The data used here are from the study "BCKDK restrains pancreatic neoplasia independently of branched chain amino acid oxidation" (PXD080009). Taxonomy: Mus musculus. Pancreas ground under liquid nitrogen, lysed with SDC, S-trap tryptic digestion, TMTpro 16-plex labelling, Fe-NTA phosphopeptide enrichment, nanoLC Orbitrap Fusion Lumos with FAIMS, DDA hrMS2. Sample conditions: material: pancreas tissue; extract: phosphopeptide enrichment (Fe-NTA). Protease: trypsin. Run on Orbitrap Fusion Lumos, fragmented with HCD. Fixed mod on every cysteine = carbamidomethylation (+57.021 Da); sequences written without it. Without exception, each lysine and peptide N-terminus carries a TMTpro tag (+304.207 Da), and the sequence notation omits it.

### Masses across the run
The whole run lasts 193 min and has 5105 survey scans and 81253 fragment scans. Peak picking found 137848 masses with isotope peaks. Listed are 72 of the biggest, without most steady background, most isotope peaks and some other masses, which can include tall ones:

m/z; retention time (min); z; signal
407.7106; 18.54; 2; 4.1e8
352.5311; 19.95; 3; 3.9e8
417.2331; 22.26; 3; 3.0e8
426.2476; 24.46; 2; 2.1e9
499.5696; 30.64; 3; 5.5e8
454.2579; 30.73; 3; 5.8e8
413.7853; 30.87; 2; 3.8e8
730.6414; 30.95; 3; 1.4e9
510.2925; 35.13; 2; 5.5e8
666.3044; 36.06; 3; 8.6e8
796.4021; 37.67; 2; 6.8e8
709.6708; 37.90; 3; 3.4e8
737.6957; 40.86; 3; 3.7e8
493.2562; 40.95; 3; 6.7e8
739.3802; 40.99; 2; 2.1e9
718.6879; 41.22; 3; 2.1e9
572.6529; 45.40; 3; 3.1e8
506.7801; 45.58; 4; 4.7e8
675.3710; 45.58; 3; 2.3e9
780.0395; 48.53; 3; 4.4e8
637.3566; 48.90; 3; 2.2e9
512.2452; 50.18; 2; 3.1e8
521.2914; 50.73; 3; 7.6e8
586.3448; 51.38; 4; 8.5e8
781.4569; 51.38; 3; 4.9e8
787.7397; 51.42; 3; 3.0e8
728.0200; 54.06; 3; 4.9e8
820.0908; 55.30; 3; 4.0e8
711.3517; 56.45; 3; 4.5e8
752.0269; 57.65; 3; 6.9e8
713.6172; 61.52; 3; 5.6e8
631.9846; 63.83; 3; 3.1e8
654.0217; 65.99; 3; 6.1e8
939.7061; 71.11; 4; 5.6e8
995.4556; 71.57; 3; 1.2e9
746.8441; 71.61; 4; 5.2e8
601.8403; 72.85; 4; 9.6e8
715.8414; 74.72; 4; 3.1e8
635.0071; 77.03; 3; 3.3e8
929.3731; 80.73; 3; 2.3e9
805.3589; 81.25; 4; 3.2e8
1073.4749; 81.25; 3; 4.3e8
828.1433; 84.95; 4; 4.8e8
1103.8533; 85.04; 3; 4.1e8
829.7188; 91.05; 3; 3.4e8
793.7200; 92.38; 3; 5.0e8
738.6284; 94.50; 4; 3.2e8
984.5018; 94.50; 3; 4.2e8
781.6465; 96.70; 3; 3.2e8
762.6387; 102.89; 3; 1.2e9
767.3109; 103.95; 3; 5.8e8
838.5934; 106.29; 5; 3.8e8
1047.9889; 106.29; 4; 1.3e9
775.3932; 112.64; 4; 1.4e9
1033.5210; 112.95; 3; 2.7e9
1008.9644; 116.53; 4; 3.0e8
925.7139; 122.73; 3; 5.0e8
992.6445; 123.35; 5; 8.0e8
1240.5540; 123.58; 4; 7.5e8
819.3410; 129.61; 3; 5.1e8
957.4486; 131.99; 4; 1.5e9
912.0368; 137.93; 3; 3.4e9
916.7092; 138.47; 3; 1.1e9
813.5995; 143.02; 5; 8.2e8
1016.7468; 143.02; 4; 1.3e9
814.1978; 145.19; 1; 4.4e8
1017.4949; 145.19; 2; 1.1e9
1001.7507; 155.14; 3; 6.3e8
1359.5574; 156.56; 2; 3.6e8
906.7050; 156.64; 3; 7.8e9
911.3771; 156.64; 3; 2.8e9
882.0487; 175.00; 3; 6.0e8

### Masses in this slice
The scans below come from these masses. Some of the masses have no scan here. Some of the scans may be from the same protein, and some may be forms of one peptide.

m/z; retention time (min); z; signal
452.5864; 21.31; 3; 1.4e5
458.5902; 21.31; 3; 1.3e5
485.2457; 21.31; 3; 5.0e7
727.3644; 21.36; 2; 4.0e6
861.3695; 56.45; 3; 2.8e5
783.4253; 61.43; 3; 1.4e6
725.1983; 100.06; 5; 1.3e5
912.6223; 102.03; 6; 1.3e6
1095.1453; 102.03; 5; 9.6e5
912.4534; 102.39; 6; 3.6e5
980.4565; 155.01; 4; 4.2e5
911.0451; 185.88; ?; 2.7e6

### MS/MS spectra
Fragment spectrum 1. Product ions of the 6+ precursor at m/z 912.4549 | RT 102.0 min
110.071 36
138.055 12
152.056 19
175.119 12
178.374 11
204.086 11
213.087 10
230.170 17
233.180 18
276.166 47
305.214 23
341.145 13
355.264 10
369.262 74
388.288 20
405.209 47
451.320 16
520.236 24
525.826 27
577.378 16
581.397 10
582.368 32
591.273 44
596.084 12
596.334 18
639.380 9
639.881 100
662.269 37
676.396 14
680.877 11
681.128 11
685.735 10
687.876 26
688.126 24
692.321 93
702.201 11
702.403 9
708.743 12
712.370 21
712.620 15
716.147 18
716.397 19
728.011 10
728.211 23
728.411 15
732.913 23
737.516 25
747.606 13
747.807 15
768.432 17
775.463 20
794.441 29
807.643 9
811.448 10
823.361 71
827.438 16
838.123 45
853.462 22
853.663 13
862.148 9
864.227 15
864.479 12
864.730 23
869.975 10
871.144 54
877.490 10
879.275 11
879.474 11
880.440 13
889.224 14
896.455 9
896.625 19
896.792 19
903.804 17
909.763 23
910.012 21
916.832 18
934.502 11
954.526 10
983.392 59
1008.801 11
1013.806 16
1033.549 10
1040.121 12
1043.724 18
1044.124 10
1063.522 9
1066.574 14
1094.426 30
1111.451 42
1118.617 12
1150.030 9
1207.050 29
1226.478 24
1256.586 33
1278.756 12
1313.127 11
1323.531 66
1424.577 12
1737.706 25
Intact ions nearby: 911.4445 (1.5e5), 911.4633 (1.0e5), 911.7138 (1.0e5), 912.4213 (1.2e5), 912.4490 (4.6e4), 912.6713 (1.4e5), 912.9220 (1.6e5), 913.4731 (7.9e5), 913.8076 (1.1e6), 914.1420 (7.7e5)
Suggested sequence: KPSELNGEASKS[+79.9663]QEMVHLVNKEPSETPDQCMTADETR (confidence 0.60); else KPSELNGEAS[+79.9663]KSQEMVHLVNKEPSETPDQCMTADETR (confidence 0.40)
Same sequence; the site is what is uncertain.
Source protein: CD44 antigen (Cd44, P15379)
Ion assignments (first sequence): 110.071 -> H immonium | 175.119 -> y1+ | 213.087 -> int PD | 276.166 -> y2+ | 305.214 -> tag ion | 341.145 -> int PDQ | 369.262 -> b1++ | 405.209 -> y3+ | 520.236 -> y4+ | 525.826 -> b4++ | 582.368 -> b5++ | 591.273 -> y5+ | 662.269 -> y11++ | 676.396 -> int NKE | 692.321 -> y6+ | 737.516 -> b1+ | 775.463 -> int VNKE | 823.361 -> y7+ | 983.392 -> y8+ | 1094.426 -> y9-NH3+ | 1111.451 -> y9+ | 1150.030 -> y17++ | 1207.050 -> y18++ | 1226.478 -> y10+ | 1256.586 -> y19++ | 1313.127 -> y20++ | 1323.531 -> y11+ | 1424.577 -> y12+ | 1737.706 -> y15+

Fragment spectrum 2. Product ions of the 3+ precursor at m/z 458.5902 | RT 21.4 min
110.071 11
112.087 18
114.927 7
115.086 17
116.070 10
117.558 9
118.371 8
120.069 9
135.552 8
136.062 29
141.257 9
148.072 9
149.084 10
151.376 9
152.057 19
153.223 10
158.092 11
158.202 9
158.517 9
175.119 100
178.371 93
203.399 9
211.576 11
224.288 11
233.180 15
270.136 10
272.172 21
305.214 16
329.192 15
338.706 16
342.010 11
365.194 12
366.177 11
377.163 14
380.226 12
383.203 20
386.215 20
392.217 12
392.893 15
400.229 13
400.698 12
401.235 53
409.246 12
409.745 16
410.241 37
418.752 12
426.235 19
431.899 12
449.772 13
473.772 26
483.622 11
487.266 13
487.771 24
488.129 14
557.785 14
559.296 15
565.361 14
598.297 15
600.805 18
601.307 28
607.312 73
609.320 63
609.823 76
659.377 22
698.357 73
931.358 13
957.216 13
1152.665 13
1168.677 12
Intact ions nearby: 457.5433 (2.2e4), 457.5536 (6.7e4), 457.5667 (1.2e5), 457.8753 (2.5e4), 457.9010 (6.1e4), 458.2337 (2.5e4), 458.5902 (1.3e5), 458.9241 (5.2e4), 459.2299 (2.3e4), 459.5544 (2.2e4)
Suggested sequence: GTGRPNSPQR (confidence 0.99)
Source protein: CD2 antigen cytoplasmic tail-binding protein 2 (Cd2bp2, Q9CWK3)
Ion assignments: 112.087 -> R-NH3 immonium | 158.092 -> y1-NH3+ | 175.119 -> y1+ | 305.214 -> tag ion | 338.706 -> b4++ | 383.203 -> y3-NH3+ | 400.229 -> y3+ | 487.266 -> y4+ | 487.771 -> b7++ | 601.307 -> y5+ | 659.377 -> b4-NH3+ | 698.357 -> y6+

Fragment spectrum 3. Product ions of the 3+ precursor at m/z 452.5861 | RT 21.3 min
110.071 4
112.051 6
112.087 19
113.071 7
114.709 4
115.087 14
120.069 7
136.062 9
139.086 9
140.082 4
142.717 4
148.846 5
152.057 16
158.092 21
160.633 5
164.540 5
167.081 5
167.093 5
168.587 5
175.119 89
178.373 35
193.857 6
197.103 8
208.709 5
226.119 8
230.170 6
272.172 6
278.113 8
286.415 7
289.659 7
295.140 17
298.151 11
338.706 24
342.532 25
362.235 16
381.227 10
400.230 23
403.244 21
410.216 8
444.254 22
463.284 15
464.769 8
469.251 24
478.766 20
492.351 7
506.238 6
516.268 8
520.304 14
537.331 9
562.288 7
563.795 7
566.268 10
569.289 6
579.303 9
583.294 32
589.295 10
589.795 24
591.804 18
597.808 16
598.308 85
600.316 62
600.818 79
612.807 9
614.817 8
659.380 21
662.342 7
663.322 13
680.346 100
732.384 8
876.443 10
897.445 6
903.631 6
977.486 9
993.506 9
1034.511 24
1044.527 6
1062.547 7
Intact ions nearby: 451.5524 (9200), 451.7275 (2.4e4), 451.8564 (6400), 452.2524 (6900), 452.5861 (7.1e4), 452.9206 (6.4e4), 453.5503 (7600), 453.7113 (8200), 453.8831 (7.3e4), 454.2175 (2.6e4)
Relative to scan 2, this peptide measures about 18.01 Da lighter. The peaks in common include that scan's b4++, y1+ and y3+. Moved by the same mass, divided by the ion's charge: that scan's b7++ to 478.766, y4+ to 469.251, y5+ to 583.294, y6+ to 680.346.
Suggested sequence: GTGRPNS[-18.0106]PQR (confidence 0.90)
Source protein: CD2 antigen cytoplasmic tail-binding protein 2 (Cd2bp2, Q9CWK3)
Ion assignments: 112.087 -> R-NH3 immonium | 158.092 -> y1-NH3+ | 175.119 -> y1+ | 295.140 -> int S[-18.0106]PQ | 338.706 -> b4++ | 362.235 -> b1+ | 400.230 -> y3+ | 410.216 -> y7-NH3++ | 444.254 -> b6++ | 463.284 -> b2+ | 469.251 -> y4+ | 478.766 -> b7++ | 506.238 -> int PNS[-18.0106]PQ | 520.304 -> b3+ | 566.268 -> y5-NH3+ | 583.294 -> y5+ | 659.380 -> b4-NH3+ | 662.342 -> y6-H2O+ | 663.322 -> y6-NH3+ | 680.346 -> y6+ | 876.443 -> y8-NH3+ | 977.486 -> y9-NH3+

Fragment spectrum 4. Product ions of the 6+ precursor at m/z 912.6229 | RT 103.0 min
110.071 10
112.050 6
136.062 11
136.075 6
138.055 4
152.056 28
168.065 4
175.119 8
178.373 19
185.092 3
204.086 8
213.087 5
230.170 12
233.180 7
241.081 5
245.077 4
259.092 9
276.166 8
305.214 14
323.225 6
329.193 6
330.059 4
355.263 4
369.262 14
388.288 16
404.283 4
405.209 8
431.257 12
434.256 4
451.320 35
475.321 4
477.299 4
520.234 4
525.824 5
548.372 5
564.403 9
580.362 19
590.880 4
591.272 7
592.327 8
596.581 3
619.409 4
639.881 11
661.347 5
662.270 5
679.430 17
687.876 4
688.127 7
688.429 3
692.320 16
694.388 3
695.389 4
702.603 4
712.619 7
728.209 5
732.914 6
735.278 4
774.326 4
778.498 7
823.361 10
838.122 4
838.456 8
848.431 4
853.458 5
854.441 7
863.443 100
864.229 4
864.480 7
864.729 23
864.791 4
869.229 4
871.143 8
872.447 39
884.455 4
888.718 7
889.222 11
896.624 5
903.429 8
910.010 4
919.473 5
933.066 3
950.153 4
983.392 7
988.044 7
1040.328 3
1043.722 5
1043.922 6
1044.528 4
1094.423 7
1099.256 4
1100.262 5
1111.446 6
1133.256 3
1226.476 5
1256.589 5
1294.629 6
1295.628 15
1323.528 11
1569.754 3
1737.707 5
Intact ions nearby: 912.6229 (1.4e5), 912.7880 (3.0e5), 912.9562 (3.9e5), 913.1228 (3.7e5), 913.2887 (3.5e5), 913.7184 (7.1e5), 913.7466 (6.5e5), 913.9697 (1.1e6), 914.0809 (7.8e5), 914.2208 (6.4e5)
Suggested sequence: KPSELN[+0.9840]GEAS[+79.9663]KSQEMVHLVNKEPSETPDQCMTADETR (confidence 0.90)
Source protein: CD44 antigen (Cd44, P15379)
Ion assignments: 110.071 -> H immonium | 175.119 -> y1+ | 276.166 -> y2+ | 305.214 -> tag ion | 369.262 -> b1++ | 405.209 -> y3+ | 520.234 -> y4+ | 525.824 -> b4++ | 591.272 -> y5+ | 639.881 -> b6++ | 662.270 -> y11++ | 692.320 -> y6+ | 732.914 -> b8++ | 823.361 -> y7+ | 983.392 -> y8+ | 1094.423 -> y9-NH3+ | 1111.446 -> y9+ | 1226.476 -> y10+ | 1256.589 -> y19++ | 1323.528 -> y11+ | 1737.707 -> y15+

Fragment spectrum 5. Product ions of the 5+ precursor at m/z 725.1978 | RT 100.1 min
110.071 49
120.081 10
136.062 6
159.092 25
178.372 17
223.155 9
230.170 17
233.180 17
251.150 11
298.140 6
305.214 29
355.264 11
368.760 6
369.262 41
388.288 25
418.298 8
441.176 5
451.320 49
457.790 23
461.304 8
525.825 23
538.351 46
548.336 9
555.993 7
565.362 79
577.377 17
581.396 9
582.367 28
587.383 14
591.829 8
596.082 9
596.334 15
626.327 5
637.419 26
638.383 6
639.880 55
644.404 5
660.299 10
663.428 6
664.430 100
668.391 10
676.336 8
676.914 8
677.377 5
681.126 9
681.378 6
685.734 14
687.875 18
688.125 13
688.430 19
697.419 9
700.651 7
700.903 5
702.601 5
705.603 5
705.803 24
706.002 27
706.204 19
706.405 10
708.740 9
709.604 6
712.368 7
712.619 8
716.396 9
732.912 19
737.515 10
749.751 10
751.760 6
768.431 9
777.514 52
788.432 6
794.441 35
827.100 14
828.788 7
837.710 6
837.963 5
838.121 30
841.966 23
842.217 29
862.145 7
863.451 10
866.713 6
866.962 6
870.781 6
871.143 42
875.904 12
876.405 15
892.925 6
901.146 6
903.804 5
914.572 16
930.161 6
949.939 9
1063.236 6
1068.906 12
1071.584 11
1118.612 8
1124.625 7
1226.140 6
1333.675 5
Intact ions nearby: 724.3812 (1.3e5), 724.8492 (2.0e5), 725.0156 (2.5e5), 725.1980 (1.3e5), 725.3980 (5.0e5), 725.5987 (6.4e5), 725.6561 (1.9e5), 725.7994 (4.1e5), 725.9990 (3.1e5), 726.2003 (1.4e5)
Suggested sequence: KPSELNGEASKS[+79.9663]QEMVHLVNK (confidence 0.45); else KPSELNGEAS[+79.9663]KSQEMVHLVNK (confidence 0.45)
Same sequence; the site is what is uncertain.
Source protein: CD44 antigen (Cd44, P15379)
Ion assignments (first sequence): 110.071 -> H immonium | 305.214 -> tag ion | 369.262 -> b1++ | 451.320 -> y1+ | 457.790 -> y5++ | 461.304 -> b3++ | 525.825 -> b4++ | 548.336 -> y2-NH3+ | 565.362 -> y2+ | 582.367 -> b5++ | 664.430 -> y3+ | 705.603 -> precursor-H3PO4^5 | 737.515 -> b1+ | 777.514 -> y4+ | 914.572 -> y5+

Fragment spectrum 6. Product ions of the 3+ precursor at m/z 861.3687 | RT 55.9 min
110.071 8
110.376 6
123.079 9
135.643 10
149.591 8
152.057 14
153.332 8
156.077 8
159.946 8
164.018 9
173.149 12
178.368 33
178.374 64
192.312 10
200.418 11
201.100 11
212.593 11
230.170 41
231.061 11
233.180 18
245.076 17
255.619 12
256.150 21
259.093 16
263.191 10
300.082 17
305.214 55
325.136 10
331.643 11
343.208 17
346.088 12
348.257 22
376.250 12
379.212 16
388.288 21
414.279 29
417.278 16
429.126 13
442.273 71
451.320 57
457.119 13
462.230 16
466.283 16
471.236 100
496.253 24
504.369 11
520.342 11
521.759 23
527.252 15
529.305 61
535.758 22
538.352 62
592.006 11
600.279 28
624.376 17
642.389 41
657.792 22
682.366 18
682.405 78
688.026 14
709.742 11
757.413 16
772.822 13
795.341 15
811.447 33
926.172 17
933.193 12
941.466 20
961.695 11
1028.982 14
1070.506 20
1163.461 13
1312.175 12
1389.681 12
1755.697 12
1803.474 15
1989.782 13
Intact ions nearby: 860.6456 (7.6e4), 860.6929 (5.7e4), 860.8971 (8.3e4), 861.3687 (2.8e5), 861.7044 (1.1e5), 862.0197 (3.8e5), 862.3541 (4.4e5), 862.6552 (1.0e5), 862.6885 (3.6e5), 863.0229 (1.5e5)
Suggested sequence: HSLDS[+79.9663]DEEDDDEEGSSK (confidence 0.99)
Source protein: CD2 antigen cytoplasmic tail-binding protein 2 (Cd2bp2, Q9CWK3)
Ion assignments: 110.071 -> H immonium | 231.061 -> int DD | 245.076 -> int DE | 256.150 -> b2-H2O++ | 259.093 -> int EE | 305.214 -> tag ion | 346.088 -> int DDD | 379.212 -> b4++ | 414.279 -> a1+ | 442.273 -> b1+ | 451.320 -> y1+ | 471.236 -> b6-H3PO4++ | 520.342 -> y2-H2O+ | 529.305 -> b2+ | 535.758 -> b7-H3PO4++ | 538.352 -> y2+ | 600.279 -> b8-H3PO4++ | 624.376 -> b3-H2O+ | 642.389 -> b3+ | 657.792 -> b9-H3PO4++ | 682.405 -> y4+ | 757.413 -> b4+ | 772.822 -> b11-H3PO4++ | 811.447 -> y5+ | 941.466 -> b6-H3PO4+ | 1070.506 -> b7-H3PO4+

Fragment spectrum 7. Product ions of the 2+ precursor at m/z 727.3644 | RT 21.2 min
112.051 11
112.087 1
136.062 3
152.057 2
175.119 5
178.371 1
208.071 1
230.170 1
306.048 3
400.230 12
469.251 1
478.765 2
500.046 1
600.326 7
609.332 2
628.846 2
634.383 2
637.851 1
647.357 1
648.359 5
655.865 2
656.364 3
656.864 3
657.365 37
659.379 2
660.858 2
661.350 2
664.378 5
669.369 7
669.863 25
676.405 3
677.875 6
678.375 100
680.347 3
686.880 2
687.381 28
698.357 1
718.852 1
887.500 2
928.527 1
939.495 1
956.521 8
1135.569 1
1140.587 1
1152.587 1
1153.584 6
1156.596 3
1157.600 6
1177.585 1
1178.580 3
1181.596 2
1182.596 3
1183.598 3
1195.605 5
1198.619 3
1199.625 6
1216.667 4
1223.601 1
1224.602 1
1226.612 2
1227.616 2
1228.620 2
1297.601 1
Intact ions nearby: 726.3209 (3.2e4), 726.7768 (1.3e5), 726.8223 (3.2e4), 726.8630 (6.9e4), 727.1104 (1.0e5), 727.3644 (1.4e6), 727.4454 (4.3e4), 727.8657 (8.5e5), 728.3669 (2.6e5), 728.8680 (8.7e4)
Suggested sequence: GTGRPNS[+79.9663]PQR (confidence 0.90)
Source protein: CD2 antigen cytoplasmic tail-binding protein 2 (Cd2bp2, Q9CWK3)
Ion assignments: 112.087 -> R-NH3 immonium | 175.119 -> y1+ | 400.230 -> y3+ | 469.251 -> y4-H3PO4+ | 478.765 -> b7-H3PO4++ | 659.379 -> b4-NH3+ | 676.405 -> b4+ | 678.375 -> precursor-H3PO4++ | 680.347 -> y6-H3PO4+ | 718.852 -> precursor-NH3++ | 887.500 -> b6+ | 956.521 -> b7-H3PO4+

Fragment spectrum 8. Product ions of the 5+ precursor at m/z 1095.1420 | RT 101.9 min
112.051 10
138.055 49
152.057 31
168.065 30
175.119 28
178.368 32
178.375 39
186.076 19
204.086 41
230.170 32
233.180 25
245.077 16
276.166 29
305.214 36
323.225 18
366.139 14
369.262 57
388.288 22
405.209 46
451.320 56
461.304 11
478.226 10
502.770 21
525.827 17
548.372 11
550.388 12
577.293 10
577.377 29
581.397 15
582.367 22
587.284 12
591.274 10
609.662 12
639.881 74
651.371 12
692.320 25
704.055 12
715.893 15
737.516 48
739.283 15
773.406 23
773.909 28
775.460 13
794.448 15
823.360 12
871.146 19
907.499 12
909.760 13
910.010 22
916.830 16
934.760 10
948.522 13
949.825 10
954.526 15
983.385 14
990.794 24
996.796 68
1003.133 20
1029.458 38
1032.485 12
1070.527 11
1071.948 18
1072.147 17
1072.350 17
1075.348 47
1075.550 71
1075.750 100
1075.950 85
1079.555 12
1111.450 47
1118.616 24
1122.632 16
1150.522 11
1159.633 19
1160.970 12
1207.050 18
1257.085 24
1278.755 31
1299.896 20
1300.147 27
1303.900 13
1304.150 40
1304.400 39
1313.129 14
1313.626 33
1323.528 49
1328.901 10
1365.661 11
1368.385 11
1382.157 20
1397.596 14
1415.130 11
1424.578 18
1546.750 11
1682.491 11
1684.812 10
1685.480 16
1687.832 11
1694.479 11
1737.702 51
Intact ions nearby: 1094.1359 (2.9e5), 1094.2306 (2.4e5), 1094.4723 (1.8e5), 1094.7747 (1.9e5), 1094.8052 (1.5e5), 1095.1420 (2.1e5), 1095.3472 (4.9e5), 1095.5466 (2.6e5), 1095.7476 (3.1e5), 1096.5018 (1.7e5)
Suggested sequence: KPSELN[+0.9840]GEAS[+79.9663]KSQEMVHLVNKEPSETPDQCMTADETR selected as M+1 (confidence 0.90)
Source protein: CD44 antigen (Cd44, P15379)
Ion assignments: 175.119 -> y1+ | 276.166 -> y2+ | 305.214 -> tag ion | 369.262 -> b1++ | 405.209 -> y3+ | 461.304 -> b3++ | 525.827 -> b4++ | 582.367 -> b5++ | 591.274 -> y5+ | 639.881 -> b6++ | 692.320 -> y6+ | 737.516 -> b1+ | 775.460 -> int VNKE | 823.360 -> y7+ | 983.385 -> y8+ | 1075.348 -> precursor-H3PO4^5 | 1075.550 -> precursor-H3PO4^5 iso1 | 1075.750 -> precursor-H3PO4^5 iso2 | 1075.950 -> precursor-H3PO4^5 iso3 | 1111.450 -> y9+ | 1207.050 -> y18++ | 1278.755 -> b6+ | 1313.129 -> y20++ | 1313.626 -> y20++ iso1 | 1323.528 -> y11+ | 1424.578 -> y12+ | 1737.702 -> y15+

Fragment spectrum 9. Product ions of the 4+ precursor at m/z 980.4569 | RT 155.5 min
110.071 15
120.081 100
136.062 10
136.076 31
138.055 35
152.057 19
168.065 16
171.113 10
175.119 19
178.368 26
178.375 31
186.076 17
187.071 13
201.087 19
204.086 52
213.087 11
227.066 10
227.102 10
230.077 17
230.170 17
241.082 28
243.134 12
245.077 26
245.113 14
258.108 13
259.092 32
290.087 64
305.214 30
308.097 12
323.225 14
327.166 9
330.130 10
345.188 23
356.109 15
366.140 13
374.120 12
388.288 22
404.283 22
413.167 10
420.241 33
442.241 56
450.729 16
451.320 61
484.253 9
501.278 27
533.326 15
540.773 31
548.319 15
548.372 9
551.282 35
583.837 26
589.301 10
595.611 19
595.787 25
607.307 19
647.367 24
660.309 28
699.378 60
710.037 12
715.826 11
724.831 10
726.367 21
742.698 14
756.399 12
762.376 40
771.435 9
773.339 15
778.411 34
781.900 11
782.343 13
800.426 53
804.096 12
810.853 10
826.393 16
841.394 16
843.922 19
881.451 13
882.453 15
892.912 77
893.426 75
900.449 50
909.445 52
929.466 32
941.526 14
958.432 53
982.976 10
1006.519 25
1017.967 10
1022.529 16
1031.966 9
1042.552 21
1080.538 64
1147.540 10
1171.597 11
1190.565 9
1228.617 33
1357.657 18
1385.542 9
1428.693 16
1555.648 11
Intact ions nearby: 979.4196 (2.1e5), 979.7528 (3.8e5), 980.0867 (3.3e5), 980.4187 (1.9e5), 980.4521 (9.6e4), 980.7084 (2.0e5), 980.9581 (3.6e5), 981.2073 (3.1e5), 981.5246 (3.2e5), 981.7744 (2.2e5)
Suggested sequence: AQGSHDPT[+79.9663]PPPSLDMFAEEVAEGELETPTPTQR (confidence 0.95)
Source protein: CD2 antigen cytoplasmic tail-binding protein 2 (Cd2bp2, Q9CWK3)
Ion assignments: 110.071 -> H immonium | 120.081 -> F immonium | 175.119 -> y1+ | 258.108 -> int AEG | 305.214 -> tag ion | 327.166 -> int PTQ | 330.130 -> int AEE | 450.729 -> b6++ | 484.253 -> y4-NH3+ | 501.278 -> y4+ | 540.773 -> b8-H3PO4++ | 589.301 -> b9-H3PO4++ | 607.307 -> int PPPSLD | 699.378 -> y6+ | 800.426 -> y7+ | 826.393 -> b13-H2O++ | 843.922 -> b14-H3PO4++ | 892.912 -> b14++ | 893.426 -> y16++ | 900.449 -> b6+ | 909.445 -> b15-H3PO4++ | 929.466 -> y8+ | 958.432 -> b15++ | 982.976 -> b16-H3PO4++ | 1031.966 -> b16++ | 1042.552 -> y9+ | 1080.538 -> b8-H3PO4+ | 1147.540 -> b19-H3PO4++ | 1171.597 -> y10+ | 1228.617 -> y11+ | 1357.657 -> y12+ | 1428.693 -> y13+

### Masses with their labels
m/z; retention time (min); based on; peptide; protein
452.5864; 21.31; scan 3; GTGRPNS[-18.0106]PQR; Cd2bp2
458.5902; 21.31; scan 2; GTGRPNSPQR; Cd2bp2
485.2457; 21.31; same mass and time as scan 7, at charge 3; GTGRPNS[+79.9663]PQR; Cd2bp2
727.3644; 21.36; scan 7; GTGRPNS[+79.9663]PQR; Cd2bp2
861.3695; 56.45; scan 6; HSLDS[+79.9663]DEEDDDEEGSSK; Cd2bp2
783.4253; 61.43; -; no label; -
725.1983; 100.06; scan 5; KPSELNGEASKS[+79.9663]QEMVHLVNK (site uncertain); Cd44
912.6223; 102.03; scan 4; KPSELN[+0.9840]GEAS[+79.9663]KSQEMVHLVNKEPSETPDQCMTADETR; Cd44
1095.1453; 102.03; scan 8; KPSELN[+0.9840]GEAS[+79.9663]KSQEMVHLVNKEPSETPDQCMTADETR selected as M+1; Cd44
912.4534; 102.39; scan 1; KPSELNGEASKS[+79.9663]QEMVHLVNKEPSETPDQCMTADETR (site uncertain); Cd44
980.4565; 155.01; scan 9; AQGSHDPT[+79.9663]PPPSLDMFAEEVAEGELETPTPTQR; Cd2bp2
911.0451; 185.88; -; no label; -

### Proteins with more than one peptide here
- Scans 1, 4, 5 and 8: 2 peptides of CD44 antigen (Cd44, P15379). These scans cover residues 731-767 of its 778 residues.
- Scans 2, 3, 6, 7 and 9: 3 peptides of CD2 antigen cytoplasmic tail-binding protein 2 (Cd2bp2, Q9CWK3). These scans cover residues 45-61, 190-199 and 237-269 of its 342 residues.